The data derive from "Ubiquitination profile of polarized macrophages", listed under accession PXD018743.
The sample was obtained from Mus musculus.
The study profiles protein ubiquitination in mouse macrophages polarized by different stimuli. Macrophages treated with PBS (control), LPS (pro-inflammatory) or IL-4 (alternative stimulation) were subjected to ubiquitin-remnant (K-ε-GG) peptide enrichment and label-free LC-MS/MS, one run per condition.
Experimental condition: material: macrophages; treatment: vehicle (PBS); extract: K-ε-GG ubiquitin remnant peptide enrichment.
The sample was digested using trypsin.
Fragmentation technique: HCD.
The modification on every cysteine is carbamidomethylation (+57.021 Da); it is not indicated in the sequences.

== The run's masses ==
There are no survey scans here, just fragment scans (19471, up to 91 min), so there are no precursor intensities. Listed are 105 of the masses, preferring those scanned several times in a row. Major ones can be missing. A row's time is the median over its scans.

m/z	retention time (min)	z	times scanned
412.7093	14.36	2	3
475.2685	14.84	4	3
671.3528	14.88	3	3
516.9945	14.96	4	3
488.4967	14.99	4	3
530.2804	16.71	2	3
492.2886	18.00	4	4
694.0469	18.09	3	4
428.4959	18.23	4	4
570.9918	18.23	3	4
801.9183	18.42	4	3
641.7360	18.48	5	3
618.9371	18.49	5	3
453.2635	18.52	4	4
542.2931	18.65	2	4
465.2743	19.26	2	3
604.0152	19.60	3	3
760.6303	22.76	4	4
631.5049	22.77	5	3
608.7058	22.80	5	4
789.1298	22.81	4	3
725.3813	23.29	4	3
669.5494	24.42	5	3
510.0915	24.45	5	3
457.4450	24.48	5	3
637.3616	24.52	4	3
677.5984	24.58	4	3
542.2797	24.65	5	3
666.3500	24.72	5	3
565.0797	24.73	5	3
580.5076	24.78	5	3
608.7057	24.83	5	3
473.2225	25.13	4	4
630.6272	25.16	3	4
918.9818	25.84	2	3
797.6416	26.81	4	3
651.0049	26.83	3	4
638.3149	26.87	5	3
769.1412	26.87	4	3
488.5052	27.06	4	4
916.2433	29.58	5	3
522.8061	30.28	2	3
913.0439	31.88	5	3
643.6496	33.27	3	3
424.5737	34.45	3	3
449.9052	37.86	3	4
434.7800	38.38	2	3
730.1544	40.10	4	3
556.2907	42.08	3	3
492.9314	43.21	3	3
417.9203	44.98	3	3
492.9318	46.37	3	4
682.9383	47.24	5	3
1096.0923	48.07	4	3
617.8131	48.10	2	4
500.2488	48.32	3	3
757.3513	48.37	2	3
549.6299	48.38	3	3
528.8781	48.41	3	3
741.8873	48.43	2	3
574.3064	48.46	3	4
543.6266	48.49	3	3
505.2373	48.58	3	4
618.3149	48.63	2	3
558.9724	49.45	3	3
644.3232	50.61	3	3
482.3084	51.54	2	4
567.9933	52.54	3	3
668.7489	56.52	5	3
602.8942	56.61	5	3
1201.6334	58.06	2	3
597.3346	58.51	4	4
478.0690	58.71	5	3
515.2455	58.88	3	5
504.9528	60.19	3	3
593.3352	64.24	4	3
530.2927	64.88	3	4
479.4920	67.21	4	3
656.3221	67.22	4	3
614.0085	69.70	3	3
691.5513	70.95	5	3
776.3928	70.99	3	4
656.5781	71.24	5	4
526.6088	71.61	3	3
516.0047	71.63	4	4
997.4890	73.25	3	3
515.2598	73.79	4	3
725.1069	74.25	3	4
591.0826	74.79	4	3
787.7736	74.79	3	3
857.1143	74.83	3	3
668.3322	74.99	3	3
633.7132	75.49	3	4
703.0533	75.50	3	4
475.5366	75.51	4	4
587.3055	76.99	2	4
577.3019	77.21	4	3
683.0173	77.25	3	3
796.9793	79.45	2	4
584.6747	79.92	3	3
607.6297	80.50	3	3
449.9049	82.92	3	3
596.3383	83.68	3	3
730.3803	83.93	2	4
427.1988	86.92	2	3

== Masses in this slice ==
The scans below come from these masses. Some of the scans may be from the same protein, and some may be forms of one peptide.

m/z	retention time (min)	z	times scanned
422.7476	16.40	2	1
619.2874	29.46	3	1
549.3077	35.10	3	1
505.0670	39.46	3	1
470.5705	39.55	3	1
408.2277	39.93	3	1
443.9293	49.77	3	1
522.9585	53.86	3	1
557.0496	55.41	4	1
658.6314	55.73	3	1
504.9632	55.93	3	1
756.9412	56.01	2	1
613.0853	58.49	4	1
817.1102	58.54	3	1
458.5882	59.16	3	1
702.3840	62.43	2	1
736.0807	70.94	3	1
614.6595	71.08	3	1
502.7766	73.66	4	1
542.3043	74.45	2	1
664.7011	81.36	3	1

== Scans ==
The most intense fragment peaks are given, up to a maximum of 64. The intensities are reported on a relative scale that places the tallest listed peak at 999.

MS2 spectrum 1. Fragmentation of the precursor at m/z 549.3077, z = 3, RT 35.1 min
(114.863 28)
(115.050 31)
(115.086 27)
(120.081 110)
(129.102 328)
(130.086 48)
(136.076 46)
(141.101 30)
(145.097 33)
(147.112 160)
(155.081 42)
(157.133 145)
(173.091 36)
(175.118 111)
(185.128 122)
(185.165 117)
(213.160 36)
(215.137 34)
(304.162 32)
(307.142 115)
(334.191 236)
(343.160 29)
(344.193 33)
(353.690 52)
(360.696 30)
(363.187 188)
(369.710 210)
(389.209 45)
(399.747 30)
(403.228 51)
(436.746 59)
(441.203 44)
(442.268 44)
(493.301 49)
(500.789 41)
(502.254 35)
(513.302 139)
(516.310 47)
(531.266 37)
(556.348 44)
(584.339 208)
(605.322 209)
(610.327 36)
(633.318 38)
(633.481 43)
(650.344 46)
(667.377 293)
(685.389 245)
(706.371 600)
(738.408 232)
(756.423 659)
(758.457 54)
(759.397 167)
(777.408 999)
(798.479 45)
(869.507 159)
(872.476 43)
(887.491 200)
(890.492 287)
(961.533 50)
Candidates, best first: {"KLEAAATALATK(gg)SEK": "very high"}
Source protein: Large ribosomal subunit protein uL4 (Rpl4, Q9D8E6)
Peak assignments:
  777.408 y6
  756.423 b8
  706.371 y5
  129.102 y1-H2O
  667.377 b7-H2O
  890.492 y7
  685.389 b7
  334.191 b7-H2O++
  738.408 b8-H2O
  369.710 b8-H2O++
  605.322 y4
  584.339 b6
  363.187 y3
  147.112 y1
  869.507 b9
  157.133 internal AL-CO
  513.302 b5
  185.128 internal AL
  436.746 y7-H2O++
  353.690 y5++
  961.533 y8
  130.086 y1-NH3
  389.209 y6++
  556.348 a6
  442.268 b4
  872.476 y7-H2O
  173.091 y3-H2O++
  344.193 internal TK(gg)
  343.160 internal EAAA

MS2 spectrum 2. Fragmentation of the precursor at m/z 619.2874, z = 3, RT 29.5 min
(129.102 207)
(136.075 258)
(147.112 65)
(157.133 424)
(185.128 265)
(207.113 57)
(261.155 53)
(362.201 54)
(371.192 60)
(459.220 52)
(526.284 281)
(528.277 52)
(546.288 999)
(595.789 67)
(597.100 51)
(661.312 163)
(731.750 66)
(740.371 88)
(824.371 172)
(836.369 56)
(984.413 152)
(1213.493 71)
Candidates, best first: {"LATDK(gg)TQCYDPSTNK": "very high"}
Source protein: Kelch-like protein 6 (Klhl6, Q6V595)
Peak assignments:
  546.288 y5
  157.133 a2
  185.128 b2
  136.075 immonium Y
  129.102 y1-H2O
  824.371 y7
  661.312 y6
  984.413 y8
  1213.493 y10
  147.112 y1
  836.369 y13++
  362.201 y3
  261.155 y2
  528.277 y5-H2O
  459.220 internal TDK(gg)

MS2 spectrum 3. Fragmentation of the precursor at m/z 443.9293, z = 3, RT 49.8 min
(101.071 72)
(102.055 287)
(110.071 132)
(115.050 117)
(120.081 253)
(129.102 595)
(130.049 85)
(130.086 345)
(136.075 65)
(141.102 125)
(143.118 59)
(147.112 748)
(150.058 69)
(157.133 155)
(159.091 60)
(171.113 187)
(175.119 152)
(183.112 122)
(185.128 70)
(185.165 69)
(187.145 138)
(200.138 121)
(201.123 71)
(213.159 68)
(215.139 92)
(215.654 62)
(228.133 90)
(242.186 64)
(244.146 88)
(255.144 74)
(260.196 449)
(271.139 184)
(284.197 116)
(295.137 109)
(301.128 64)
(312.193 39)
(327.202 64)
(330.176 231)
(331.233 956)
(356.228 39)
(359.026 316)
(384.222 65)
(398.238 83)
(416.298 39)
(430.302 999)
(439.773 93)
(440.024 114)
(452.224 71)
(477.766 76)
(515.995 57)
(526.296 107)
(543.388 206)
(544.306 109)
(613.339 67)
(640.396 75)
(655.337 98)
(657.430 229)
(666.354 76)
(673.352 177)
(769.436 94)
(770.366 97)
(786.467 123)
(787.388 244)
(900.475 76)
Candidates, best first: {"SK(gg)LTENLVALK": "very high"}
Source protein: Cyclin-dependent kinase 18 (Cdk18, Q04899) (or a close relative)
Peak assignments:
  430.302 y4
  331.233 y3
  147.112 y1
  129.102 y1-H2O
  260.196 y2
  130.086 y1-NH3
  102.055 immonium E
  787.388 b6
  330.176 b2
  657.430 y6
  543.388 y5
  171.113 internal VA
  673.352 b5
  157.133 internal AL-CO
  187.145 internal LT-CO
  786.467 y7
  200.138 internal NL-CO
  284.197 internal LVA
  544.306 b4
  526.296 b4-H2O
  655.337 b5-H2O
  770.366 b6-NH3
  769.436 y7-NH3
  215.139 internal LT
  228.133 internal NL
  398.238 internal NLVA
  900.475 b7
  640.396 y6-NH3
  185.128 internal AL
  185.165 internal LV-CO
  213.159 internal LV
  327.202 internal NLV
  242.186 y2-H2O
  215.654 y4++
  143.118 internal VA-CO
  356.228 internal K(gg)L

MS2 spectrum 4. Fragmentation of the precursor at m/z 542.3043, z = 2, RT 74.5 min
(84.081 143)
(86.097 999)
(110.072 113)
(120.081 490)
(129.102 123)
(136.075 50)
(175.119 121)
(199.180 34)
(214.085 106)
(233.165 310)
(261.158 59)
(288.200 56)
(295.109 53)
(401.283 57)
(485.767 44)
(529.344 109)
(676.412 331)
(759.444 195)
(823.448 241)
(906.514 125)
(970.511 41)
Candidates, best first: {"IFM(ox)FQLLR": "high", "LFM(ox)FQLLR": "very low"}
Source protein: Cyclin-dependent kinase 18 (Cdk18, Q04899) (or a close relative)
Peak assignments under the best match:
  86.097 immonium L/I
  120.081 immonium F
  676.412 y5
  233.165 a2
  823.448 y6
  759.444 y6-CH4SO
  906.514 y7-CH4SO
  175.119 y1
  529.344 y4
  261.158 b2
  401.283 y3
  288.200 y2
  295.109 internal FM(ox)
  485.767 y7++
  970.511 y7

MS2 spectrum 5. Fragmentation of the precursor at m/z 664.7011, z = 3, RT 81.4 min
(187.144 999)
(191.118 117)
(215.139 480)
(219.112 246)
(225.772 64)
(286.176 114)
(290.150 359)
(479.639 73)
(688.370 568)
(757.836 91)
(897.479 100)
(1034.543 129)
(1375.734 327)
Candidates, best first: {"TLAFAIPMIHSVLQWHK": "high"}
Source protein: ATP-dependent RNA helicase DDX24 (Ddx24, Q9ESV0)
Peak assignments:
  187.144 a2
  688.370 y11++
  215.139 b2
  290.150 internal AFA
  1375.734 y11
  219.112 internal AF
  1034.543 y8
  191.118 internal AF-CO
  286.176 b3
  897.479 y7

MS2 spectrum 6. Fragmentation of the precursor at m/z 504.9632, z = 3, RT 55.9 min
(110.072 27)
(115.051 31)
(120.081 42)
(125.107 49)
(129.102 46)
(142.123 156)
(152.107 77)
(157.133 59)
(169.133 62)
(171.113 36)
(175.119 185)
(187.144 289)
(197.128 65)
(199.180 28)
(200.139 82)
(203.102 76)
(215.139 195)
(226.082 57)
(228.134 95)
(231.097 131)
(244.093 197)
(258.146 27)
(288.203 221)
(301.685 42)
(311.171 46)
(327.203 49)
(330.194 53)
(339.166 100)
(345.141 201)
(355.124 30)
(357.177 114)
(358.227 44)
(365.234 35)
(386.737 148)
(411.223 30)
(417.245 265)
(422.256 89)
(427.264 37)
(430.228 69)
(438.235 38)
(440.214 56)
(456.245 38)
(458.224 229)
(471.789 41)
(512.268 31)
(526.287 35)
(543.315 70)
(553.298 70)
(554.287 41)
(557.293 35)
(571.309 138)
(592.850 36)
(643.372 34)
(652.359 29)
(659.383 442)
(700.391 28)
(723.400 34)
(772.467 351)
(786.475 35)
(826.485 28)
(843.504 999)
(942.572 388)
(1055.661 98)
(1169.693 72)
Candidates, best first: {"LTENLVALK(gg)EIR": "very high"}
Source protein: Cyclin-dependent kinase 18 (Cdk18, Q04899) (or a close relative)
Peak assignments:
  843.504 y6
  659.383 y4
  942.572 y7
  772.467 y5
  187.144 a2
  417.245 y3
  458.224 b4
  288.203 y2
  345.141 internal TEN
  244.093 internal EN
  215.139 b2
  175.119 y1
  386.737 y5++
  571.309 b5
  231.097 internal TE
  357.177 internal ENL
  339.166 internal ENL-H2O
  1055.661 y8
  228.134 internal NL
  422.256 y6++
  200.139 internal NL-CO
  203.102 internal TE-CO
  1169.693 y9
  543.315 a5
  553.298 b5-H2O
  430.228 a4
  197.128 b2-H2O
  226.082 internal EN-H2O
  440.214 b4-H2O
  330.194 y4++
  327.203 internal NLV
  554.287 b5-NH3
  471.789 y7++
  456.245 internal ENLV
  427.264 internal ALK(gg)
  171.113 internal VA
  723.400 b7-H2O
  826.485 y6-NH3

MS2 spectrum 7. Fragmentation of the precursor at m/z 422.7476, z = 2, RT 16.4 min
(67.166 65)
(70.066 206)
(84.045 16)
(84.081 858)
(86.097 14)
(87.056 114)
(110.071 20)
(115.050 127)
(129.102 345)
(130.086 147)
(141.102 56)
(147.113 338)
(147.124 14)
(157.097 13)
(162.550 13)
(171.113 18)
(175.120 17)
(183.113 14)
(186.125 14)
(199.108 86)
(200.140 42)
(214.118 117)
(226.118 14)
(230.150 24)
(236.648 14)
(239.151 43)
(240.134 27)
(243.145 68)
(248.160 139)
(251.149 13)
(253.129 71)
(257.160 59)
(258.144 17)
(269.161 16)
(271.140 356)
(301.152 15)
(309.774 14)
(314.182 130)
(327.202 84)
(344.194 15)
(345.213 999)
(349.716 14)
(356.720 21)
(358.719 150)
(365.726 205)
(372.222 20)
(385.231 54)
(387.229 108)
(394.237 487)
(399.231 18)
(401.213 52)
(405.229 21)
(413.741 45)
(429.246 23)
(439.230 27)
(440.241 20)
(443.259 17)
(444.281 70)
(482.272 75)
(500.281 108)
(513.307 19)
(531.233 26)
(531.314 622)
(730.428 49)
Candidates, best first: {"AK(gg)SVPTK": "high"}
Source protein: Cyclin-dependent kinase 18 (Cdk18, Q04899) (or a close relative)
Peak assignments:
  345.213 y3
  84.081 immonium K-NH3
  531.314 y5
  129.102 y1-H2O
  147.113 y1
  70.066 immonium P
  130.086 y1-NH3
  248.160 y2
  314.182 b2
  500.281 b4
  387.229 y6++
  199.108 internal PT
  327.202 y3-H2O
  482.272 b4-H2O
  444.281 y4
  401.213 b3
  413.741 prec-H2O++
  230.150 y2-H2O
  429.246 internal K(gg)SV
  513.307 y5-H2O
  171.113 internal PT-CO

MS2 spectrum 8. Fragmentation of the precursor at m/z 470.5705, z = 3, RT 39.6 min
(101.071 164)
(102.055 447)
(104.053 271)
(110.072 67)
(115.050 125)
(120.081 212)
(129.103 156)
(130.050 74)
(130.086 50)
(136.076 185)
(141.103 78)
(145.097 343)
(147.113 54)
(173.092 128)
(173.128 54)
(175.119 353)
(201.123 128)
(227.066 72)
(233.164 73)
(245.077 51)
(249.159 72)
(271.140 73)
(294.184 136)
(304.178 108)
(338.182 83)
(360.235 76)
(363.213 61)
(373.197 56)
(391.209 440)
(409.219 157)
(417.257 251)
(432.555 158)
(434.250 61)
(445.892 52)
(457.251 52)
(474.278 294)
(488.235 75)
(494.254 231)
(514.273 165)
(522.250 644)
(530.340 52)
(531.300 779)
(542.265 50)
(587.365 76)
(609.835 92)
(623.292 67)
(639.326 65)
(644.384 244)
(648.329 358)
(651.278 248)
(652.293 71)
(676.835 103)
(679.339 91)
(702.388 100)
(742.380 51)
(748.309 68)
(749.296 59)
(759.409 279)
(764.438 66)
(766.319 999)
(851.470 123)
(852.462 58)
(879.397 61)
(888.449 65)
Candidates, best first: {"RFSMEDLNK(gg)R": "very high"}
Source protein: Cyclin-dependent kinase 18 (Cdk18, Q04899)
Peak assignments:
  766.319 b6
  531.300 y3
  522.250 b4
  102.055 immonium E
  391.209 b3
  175.119 y1
  759.409 y5
  104.053 immonium M
  417.257 y2
  644.384 y4
  494.254 a4
  120.081 immonium F
  514.273 y3-NH3
  304.178 b2
  227.066 internal ED-H2O
  748.309 b6-H2O
  888.449 y6
  879.397 b7
  363.213 a3
  749.296 b6-NH3
  373.197 b3-H2O
  245.077 internal ED
  742.380 y5-NH3

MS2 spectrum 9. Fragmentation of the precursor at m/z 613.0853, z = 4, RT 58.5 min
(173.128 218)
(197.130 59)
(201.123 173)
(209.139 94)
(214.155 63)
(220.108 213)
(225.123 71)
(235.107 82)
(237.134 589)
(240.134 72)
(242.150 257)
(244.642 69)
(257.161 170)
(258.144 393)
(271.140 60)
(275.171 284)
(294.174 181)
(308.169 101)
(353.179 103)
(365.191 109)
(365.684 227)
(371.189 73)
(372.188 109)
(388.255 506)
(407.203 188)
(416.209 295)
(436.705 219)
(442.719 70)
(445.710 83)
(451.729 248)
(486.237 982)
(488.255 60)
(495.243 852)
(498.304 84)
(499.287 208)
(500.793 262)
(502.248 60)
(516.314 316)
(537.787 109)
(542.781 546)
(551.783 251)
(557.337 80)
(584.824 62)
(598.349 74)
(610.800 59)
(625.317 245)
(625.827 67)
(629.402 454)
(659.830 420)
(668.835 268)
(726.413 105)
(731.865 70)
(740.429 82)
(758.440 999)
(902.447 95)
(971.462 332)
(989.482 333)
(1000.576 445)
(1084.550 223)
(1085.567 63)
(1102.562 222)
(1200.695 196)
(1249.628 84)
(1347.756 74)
Candidates, best first: {"VHQLHDTASIFSLK(gg)EIQLQK": "very high"}
Source protein: Cyclin-dependent kinase 18 (Cdk18, Q04899)
Peak assignments:
  758.440 y6
  486.237 b9-H2O++
  495.243 b9++
  237.134 b2
  542.781 b10-H2O++
  388.255 y3
  629.402 y5
  1000.576 y7
  659.830 b12-H2O++
  258.144 y2-NH3
  989.482 b9
  971.462 b9-H2O
  516.314 y4
  416.209 b7++
  275.171 y2
  668.835 b12++
  500.793 y7++
  242.150 internal QL
  551.783 b10++
  451.729 b8++
  625.317 b11++
  365.684 b6++
  1084.550 b10-H2O
  1102.562 b10
  173.128 internal SI-CO
  499.287 y4-NH3
  1200.695 y9
  407.203 b7-H2O++
  201.123 internal SI
  257.161 y2-H2O
  372.188 internal K(gg)E
  365.191 b3
  353.179 internal EIQ-H2O
  308.169 b5++
  902.447 b8
  209.139 a2
  498.304 y4-H2O
  1249.628 b11
  740.429 y6-H2O
  235.107 internal FS
  557.337 y8++
  1347.756 y10
  371.189 internal EIQ
  442.719 b8-H2O++
  214.155 internal QL-CO

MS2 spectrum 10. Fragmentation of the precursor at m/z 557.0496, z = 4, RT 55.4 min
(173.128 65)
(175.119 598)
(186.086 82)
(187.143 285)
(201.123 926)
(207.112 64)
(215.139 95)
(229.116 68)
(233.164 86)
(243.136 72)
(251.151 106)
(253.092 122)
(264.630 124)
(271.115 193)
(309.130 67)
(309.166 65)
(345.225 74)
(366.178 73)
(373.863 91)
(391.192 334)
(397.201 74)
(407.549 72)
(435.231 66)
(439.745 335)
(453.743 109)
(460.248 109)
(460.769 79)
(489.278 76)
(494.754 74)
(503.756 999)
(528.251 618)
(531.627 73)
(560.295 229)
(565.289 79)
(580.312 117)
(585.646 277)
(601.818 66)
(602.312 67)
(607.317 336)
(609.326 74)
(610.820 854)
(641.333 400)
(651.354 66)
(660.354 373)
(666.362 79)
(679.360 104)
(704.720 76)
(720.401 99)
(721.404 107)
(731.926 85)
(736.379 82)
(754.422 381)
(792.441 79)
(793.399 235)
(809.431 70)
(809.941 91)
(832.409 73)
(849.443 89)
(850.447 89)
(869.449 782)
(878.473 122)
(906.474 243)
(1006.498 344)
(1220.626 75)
Candidates, best first: {"DLK(gg)HANIVTLHDLIHTDR": "very high"}
Source protein: Cyclin-dependent kinase 18 (Cdk18, Q04899)
Peak assignments:
  503.756 y8++
  201.123 a2
  610.820 y10++
  869.449 y7
  528.251 y4
  175.119 y1
  641.333 y5
  754.422 y6
  660.354 y11++
  1006.498 y8
  391.192 y3
  187.143 internal TL-CO
  585.646 y15+++
  906.474 b7
  793.399 b6
  560.295 y9++
  264.630 y4++
  253.092 internal HD
  453.743 b7++
  251.151 internal LH
  679.360 b5
  215.139 internal TL
  373.863 y9+++
  736.379 b12++
  186.086 internal AN
  666.362 y16+++
  1220.626 y10
  397.201 b6++
  494.754 y8-H2O++
  366.178 internal LHD
  407.549 y10+++
  809.431 y14++
  229.116 b2
  602.312 y10-NH3++
  601.818 y10-H2O++
  651.354 y11-H2O++
  435.231 y7++

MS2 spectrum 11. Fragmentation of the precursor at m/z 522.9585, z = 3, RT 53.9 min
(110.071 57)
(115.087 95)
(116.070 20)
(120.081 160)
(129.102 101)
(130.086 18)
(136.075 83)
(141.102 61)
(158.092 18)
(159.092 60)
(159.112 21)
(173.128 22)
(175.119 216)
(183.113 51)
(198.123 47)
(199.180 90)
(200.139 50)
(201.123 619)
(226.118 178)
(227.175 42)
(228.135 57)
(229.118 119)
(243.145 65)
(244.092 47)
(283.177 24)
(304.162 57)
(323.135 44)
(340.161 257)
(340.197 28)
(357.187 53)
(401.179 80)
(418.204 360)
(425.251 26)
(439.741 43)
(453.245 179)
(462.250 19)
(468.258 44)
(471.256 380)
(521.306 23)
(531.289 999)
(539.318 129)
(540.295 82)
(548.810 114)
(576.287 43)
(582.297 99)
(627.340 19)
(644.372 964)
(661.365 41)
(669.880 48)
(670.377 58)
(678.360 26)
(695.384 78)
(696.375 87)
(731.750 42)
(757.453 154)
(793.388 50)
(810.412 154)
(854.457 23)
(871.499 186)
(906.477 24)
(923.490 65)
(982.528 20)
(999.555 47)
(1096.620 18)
Candidates, best first: {"DLK(gg)PQNLLINER": "very high"}
Source protein: Cyclin-dependent kinase 18 (Cdk18, Q04899) (or a close relative)
Peak assignments:
  531.289 y4
  644.372 y5
  201.123 a2
  471.256 b3
  418.204 y3
  340.161 internal PQN
  175.119 y1
  871.499 y7
  453.245 b3-H2O
  226.118 internal PQ
  757.453 y6
  810.412 b6
  229.118 b2
  548.810 y9++
  582.297 internal K(gg)PQN
  199.180 internal LL-CO
  696.375 b5
  540.295 y9-NH3++
  401.179 y3-NH3
  923.490 b7
  670.377 y10++ isotope
  304.162 y2
  228.135 internal NL
  200.139 internal NL-CO
  793.388 b6-NH3
  669.880 y10++
  244.092 internal NE
  198.123 internal PQ-CO
  999.555 y8
  468.258 internal K(gg)PQ
  227.175 internal LL
  661.365 y10-NH3++
  340.197 internal K(gg)P
  678.360 b5-H2O
  906.477 b7-NH3
  982.528 y8-NH3
  462.250 b7++
  627.340 y5-NH3
  158.092 y1-NH3
  1096.620 y9

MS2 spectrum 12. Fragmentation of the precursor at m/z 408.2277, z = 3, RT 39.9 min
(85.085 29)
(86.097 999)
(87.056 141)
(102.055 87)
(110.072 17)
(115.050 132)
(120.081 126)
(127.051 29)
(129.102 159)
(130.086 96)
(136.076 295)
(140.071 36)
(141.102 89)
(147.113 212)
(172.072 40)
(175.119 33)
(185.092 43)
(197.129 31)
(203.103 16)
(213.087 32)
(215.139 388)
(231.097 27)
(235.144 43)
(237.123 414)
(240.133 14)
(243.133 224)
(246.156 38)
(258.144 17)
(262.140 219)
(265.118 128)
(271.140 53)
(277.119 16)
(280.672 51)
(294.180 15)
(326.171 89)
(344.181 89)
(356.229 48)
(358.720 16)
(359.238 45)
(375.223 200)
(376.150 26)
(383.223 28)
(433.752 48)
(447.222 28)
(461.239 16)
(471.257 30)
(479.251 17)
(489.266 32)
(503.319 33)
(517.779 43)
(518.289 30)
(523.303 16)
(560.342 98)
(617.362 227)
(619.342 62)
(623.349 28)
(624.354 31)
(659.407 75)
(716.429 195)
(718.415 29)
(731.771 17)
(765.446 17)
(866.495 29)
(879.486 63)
Candidates, best first: {"LETYVK(gg)LDK": "very high"}
Source protein: Cyclin-dependent kinase 18 (Cdk18, Q04899)
Peak assignments:
  86.097 immonium L/I
  237.123 internal TY-CO
  215.139 a2
  136.076 immonium Y
  617.362 y4
  243.133 b2
  262.140 y2
  147.113 y1
  375.223 y3
  716.429 y5
  129.102 y1-H2O
  265.118 internal TY
  130.086 y1-NH3
  326.171 b3-H2O
  344.181 b3
  102.055 immonium E
  879.486 y6
  356.229 internal K(gg)L
  213.087 internal ET-H2O
  471.257 internal K(gg)LD
  231.097 internal ET
  203.103 internal ET-CO
  358.720 y5++

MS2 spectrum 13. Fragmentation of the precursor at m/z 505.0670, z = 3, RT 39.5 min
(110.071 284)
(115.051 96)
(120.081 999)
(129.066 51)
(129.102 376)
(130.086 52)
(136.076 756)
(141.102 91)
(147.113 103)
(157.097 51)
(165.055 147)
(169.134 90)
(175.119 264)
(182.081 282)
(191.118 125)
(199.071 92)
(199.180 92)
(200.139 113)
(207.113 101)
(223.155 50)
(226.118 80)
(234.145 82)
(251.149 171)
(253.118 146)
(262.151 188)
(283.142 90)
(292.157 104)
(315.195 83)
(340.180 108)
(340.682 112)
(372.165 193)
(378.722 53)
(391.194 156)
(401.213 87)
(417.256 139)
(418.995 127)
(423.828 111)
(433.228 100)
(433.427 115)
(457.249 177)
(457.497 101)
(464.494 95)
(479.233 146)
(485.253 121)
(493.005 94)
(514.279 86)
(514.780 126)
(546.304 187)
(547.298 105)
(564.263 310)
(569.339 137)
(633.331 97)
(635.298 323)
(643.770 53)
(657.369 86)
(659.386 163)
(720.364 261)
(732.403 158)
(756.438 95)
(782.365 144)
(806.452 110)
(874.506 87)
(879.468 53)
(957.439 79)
Candidates, best first: no peptide assigned

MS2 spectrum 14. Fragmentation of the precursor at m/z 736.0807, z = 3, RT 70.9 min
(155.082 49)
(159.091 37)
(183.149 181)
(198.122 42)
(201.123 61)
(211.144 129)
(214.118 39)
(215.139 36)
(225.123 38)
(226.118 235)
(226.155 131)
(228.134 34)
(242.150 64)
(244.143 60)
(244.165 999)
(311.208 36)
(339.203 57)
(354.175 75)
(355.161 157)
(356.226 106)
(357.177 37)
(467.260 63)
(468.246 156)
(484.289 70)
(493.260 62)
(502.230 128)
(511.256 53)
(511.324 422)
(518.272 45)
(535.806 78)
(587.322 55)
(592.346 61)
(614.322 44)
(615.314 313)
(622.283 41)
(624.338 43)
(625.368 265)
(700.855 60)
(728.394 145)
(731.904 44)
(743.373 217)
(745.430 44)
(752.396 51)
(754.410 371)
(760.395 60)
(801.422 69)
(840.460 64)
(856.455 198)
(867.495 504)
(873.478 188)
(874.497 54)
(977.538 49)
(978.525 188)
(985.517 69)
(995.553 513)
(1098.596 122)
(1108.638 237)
Candidates, best first: {"LPQEFLQK(gg)LQLENPGLPK": "very high"}
Source protein: Cyclin-dependent kinase 18 (Cdk18, Q04899)
Peak assignments:
  244.165 y2
  995.553 y9
  867.495 y8
  511.324 y5
  754.410 y7
  615.314 b5
  625.368 y6
  1108.638 y10
  226.118 internal PQ
  743.373 internal PQEFLQ
  856.455 b7
  978.525 y9-NH3
  183.149 a2
  355.161 internal PQE
  468.246 b4
  728.394 b6
  226.155 y2-H2O
  211.144 b2
  502.230 internal PQEF
  1098.596 b8
  356.226 internal K(gg)L
  484.289 internal LQK(gg)
  242.150 internal LQ
  339.203 b3
  587.322 a5
  155.082 internal PG
  977.538 y9-H2O
  198.122 internal PQ-CO
  357.177 internal LEN
  311.208 a3

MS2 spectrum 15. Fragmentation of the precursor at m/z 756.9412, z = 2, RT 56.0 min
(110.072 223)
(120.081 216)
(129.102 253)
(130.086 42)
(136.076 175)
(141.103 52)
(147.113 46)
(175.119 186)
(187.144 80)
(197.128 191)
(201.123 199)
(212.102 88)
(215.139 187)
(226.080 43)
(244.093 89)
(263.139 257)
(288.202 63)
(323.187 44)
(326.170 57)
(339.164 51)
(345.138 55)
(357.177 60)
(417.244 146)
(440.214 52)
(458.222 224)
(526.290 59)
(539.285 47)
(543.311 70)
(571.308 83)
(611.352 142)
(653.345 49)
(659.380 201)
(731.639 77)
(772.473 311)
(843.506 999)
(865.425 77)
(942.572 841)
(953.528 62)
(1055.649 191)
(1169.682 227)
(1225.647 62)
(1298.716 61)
Same neutral mass as scan 6, at another charge and at about the same time. The peaks in common include scan 6's y2, y3, y4, y5, y6, y7, y8 and y9.
Candidates, best first: {"LTENLVALK(gg)EIR": "very high"}
Source protein: Cyclin-dependent kinase 18 (Cdk18, Q04899) (or a close relative)
Peak assignments:
  843.506 y6
  942.572 y7
  772.473 y5
  1169.682 y9
  458.222 b4
  659.380 y4
  197.128 b2-H2O
  1055.649 y8
  215.139 b2
  175.119 y1
  417.244 y3
  244.093 internal EN
  571.308 b5
  187.144 a2
  543.311 a5
  288.202 y2
  357.177 internal ENL
  326.170 b3-H2O
  345.138 internal TEN
  440.214 b4-H2O
  339.164 internal ENL-H2O
  653.345 b6-NH3
  226.080 internal EN-H2O

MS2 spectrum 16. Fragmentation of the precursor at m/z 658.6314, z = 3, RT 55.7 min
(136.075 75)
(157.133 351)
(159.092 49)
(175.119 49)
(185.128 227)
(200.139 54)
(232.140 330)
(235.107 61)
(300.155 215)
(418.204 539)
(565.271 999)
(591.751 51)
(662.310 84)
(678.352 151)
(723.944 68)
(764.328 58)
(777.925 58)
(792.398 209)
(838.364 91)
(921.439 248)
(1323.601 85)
Candidates, best first: {"IADFGM(ox)CK(gg)ENIFGEGR": "very high"}
Source protein: Protein kinase C delta type (Prkcd, P28867)
Peak assignments:
  565.271 y5
  418.204 y4
  157.133 a2
  232.140 y2
  921.439 y8
  185.128 b2
  300.155 b3
  792.398 y7
  678.352 y6
  1323.601 y10
  662.310 y10++
  764.328 y12++
  591.751 b9++
  175.119 y1

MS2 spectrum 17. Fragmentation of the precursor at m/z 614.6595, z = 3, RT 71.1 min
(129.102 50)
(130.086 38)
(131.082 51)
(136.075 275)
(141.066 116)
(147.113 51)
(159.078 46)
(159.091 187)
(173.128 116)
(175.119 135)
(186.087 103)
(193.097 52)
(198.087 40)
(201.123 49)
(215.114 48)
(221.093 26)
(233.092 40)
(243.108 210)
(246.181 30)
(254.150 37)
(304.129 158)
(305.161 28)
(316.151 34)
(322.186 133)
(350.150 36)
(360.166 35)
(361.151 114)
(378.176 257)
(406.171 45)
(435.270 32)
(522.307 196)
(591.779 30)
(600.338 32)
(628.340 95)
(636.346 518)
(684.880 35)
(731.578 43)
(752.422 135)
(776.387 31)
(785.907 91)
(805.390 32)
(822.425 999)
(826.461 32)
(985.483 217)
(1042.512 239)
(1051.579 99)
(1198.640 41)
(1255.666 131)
Candidates, best first: {"ASLSDIGFGK(gg)LETYVK": "very high"}
Source protein: Cyclin-dependent kinase 18 (Cdk18, Q04899)
Peak assignments:
  136.075 immonium Y
  752.422 y6
  1255.666 y10
  141.066 b2-H2O
  1051.579 y8
  628.340 y10++
  785.907 y13++
  131.082 a2
  147.113 y1
  129.102 y1-H2O
  159.078 b2
  1198.640 y9
  130.086 y1-NH3
  254.150 b3-H2O
  684.880 y11++
  316.151 internal LSD
  246.181 y2
Further peaks fit a co-eluting peptide: GGAGYWNSLFR, charge 2, m/z 614.30; its peaks: y1 175.119, b3 186.087, b4 243.108, y2 322.186, b5 406.171, y3 435.270, y4 522.307, y5 636.346, y6 822.425, y7 985.483, y8 1042.512

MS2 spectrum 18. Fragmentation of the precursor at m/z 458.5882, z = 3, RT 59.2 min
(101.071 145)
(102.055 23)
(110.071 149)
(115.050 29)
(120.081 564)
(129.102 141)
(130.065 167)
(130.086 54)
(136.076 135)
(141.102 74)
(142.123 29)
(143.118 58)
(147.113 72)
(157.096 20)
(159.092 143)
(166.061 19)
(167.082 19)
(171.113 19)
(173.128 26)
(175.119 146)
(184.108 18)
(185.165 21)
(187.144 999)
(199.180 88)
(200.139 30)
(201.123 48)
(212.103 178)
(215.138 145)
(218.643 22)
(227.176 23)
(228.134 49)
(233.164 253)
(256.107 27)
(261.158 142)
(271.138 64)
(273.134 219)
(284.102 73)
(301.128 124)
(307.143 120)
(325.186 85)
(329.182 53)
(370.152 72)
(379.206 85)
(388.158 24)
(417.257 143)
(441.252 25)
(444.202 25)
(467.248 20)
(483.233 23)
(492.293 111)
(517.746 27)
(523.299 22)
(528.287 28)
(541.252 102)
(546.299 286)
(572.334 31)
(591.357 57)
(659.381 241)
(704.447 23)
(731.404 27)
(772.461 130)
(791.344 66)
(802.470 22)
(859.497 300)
Candidates, best first: {"TINWSLLEK(gg)R": "very high"}
Source protein: Protein kinase C delta type (Prkcd, P28867)
Peak assignments:
  187.144 a2
  859.497 y6
  546.299 y3
  659.381 y4
  175.119 y1
  215.138 b2
  417.257 y2
  159.092 immonium W
  772.461 y5
  329.182 b3
  528.287 y3-H2O
  102.055 immonium E
  523.299 y7++

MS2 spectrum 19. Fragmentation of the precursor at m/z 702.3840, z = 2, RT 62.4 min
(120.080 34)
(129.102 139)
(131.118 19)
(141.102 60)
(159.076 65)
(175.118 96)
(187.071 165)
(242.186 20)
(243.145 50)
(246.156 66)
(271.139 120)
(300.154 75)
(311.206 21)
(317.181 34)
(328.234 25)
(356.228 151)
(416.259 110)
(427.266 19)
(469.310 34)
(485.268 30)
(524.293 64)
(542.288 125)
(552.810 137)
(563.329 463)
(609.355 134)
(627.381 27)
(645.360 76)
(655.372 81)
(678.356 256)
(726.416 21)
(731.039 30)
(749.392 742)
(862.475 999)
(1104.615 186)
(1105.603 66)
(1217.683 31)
Candidates, best first: {"GELK(gg)LADFGLAR": "very high"}
Source protein: Cyclin-dependent kinase 18 (Cdk18, Q04899) (or a close relative)
Peak assignments:
  862.475 y8
  749.392 y7
  563.329 y5
  678.356 y6
  1104.615 y9
  187.071 b2
  356.228 internal LK(gg)
  552.810 y9++
  609.355 y10++
  542.288 b4
  416.259 y4
  175.118 y1
  655.372 b5
  300.154 b3
  246.156 y2
  159.076 a2
  120.080 immonium F
  469.310 internal LK(gg)L
  485.268 internal ELK(gg)
  627.381 a5
  328.234 internal LK(gg)-CO
  726.416 b6
  427.266 internal K(gg)LA

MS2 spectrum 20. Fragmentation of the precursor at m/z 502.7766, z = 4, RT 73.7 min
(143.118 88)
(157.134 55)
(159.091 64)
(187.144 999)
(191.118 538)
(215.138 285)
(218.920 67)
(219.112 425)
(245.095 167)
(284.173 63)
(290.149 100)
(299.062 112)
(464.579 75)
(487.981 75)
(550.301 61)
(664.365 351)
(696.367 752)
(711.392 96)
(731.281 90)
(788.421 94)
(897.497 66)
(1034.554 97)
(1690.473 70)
Compared with scan 5, the neutral mass is about 16.00 Da heavier. The peaks in common include that scan's b2, y7 and y8. Shifted by that mass, divided by the ion's charge: that scan's y11++ to 696.367.
Candidates, best first: {"TLAFAIPM(ox)IHSVLQWHK": "high"}
Source protein: ATP-dependent RNA helicase DDX24 (Ddx24, Q9ESV0)
Peak assignments:
  187.144 a2
  696.367 y11++
  191.118 internal AF-CO
  219.112 internal AF
  664.365 y11-CH4SO++
  215.138 b2
  245.095 internal PM(ox)
  290.149 internal AFA
  1034.554 y8
  711.392 y5
  788.421 y13++
  464.579 y11+++
  897.497 y7
  159.091 immonium W
  284.173 y2

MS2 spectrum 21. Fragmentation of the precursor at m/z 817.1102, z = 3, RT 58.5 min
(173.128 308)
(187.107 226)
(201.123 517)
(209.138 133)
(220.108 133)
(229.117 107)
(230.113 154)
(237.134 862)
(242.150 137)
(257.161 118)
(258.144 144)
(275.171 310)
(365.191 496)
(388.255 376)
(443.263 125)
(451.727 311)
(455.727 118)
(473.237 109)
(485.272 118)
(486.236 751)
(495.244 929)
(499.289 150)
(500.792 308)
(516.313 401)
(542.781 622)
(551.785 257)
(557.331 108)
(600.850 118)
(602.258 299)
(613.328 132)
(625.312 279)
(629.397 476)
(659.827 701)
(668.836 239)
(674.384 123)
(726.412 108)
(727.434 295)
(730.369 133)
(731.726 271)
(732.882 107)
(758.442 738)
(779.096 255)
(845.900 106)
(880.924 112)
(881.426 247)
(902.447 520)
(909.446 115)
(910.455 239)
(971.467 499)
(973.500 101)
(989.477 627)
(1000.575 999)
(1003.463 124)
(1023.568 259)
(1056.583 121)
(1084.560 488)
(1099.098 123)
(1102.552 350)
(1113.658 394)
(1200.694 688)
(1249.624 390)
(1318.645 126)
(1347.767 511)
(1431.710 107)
Same neutral mass as scan 9, in a different charge state and at about the same time. Recurring here: scan 9's y4, y5, y6, y7, y7++, y8++, y9 and y10.
Candidates, best first: {"VHQLHDTASIFSLK(gg)EIQLQK": "very high"}
Source protein: Cyclin-dependent kinase 18 (Cdk18, Q04899)
Peak assignments:
  1000.575 y7
  495.244 b9++
  237.134 b2
  486.236 b9-H2O++
  758.442 y6
  659.827 b12-H2O++
  1200.694 y9
  989.477 b9
  542.781 b10-H2O++
  902.447 b8
  201.123 internal SI
  1347.767 y10
  971.467 b9-H2O
  365.191 b3
  1084.560 b10-H2O
  629.397 y5
  516.313 y4
  1113.658 y8
  1249.624 b11
  388.255 y3
  1102.552 b10
  451.727 b8++
  275.171 y2
  173.128 internal SI-CO
  500.792 y7++
  551.785 b10++
  668.836 b12++
  499.289 y4-NH3
  258.144 y2-NH3
  242.150 internal QL
  730.369 b6
  209.138 a2
  613.328 internal K(gg)EIQ
  1318.645 b12-H2O
  443.263 internal SLK(gg)
  674.384 y10++
  257.161 y2-H2O
  600.850 y9++
  485.272 internal LK(gg)E
  557.331 y8++

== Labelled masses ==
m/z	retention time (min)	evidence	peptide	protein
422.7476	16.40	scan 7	AK(gg)SVPTK	Cdk18 (or a close relative)
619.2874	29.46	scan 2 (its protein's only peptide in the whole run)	LATDK(gg)TQCYDPSTNK	Klhl6 (rests on one peptide)
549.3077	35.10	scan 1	KLEAAATALATK(gg)SEK	Rpl4
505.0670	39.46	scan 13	unlabelled	-
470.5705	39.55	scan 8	RFSMEDLNK(gg)R	Cdk18
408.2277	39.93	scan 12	LETYVK(gg)LDK	Cdk18
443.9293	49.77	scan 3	SK(gg)LTENLVALK	Cdk18 (or a close relative)
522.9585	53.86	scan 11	DLK(gg)PQNLLINER	Cdk18 (or a close relative)
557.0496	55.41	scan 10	DLK(gg)HANIVTLHDLIHTDR	Cdk18
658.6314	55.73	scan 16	IADFGM(ox)CK(gg)ENIFGEGR	Prkcd
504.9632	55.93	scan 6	LTENLVALK(gg)EIR	Cdk18 (or a close relative)
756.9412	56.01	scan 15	LTENLVALK(gg)EIR	Cdk18 (or a close relative)
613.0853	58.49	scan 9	VHQLHDTASIFSLK(gg)EIQLQK	Cdk18
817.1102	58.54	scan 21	VHQLHDTASIFSLK(gg)EIQLQK	Cdk18
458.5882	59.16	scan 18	TINWSLLEK(gg)R	Prkcd
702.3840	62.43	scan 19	GELK(gg)LADFGLAR	Cdk18 (or a close relative)
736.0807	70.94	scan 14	LPQEFLQK(gg)LQLENPGLPK	Cdk18
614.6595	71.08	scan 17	ASLSDIGFGK(gg)LETYVK	Cdk18
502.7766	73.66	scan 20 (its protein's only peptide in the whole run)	TLAFAIPM(ox)IHSVLQWHK	Ddx24 (rests on one peptide)
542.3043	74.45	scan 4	IFM(ox)FQLLR	Cdk18 (or a close relative)
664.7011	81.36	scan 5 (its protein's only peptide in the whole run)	TLAFAIPMIHSVLQWHK	Ddx24 (rests on one peptide)

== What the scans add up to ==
- Scans 3, 4, 6, 7, 8, 9, 10, 11, 12, 14, 15, 17, 19 and 21: 12 peptides of Cyclin-dependent kinase 18 (Cdk18, Q04899). These scans cover residues 64-73, 82-99, 108-126, 140-153, 173-190, 221-228, 242-272 and 409-428 of its 451 residues. 6 of the peptides could also come from a close relative.
- Scans 16 and 18: 2 peptides of Protein kinase C delta type (Prkcd, P28867). These scans cover residues 487-502 and 603-612 of its 674 residues.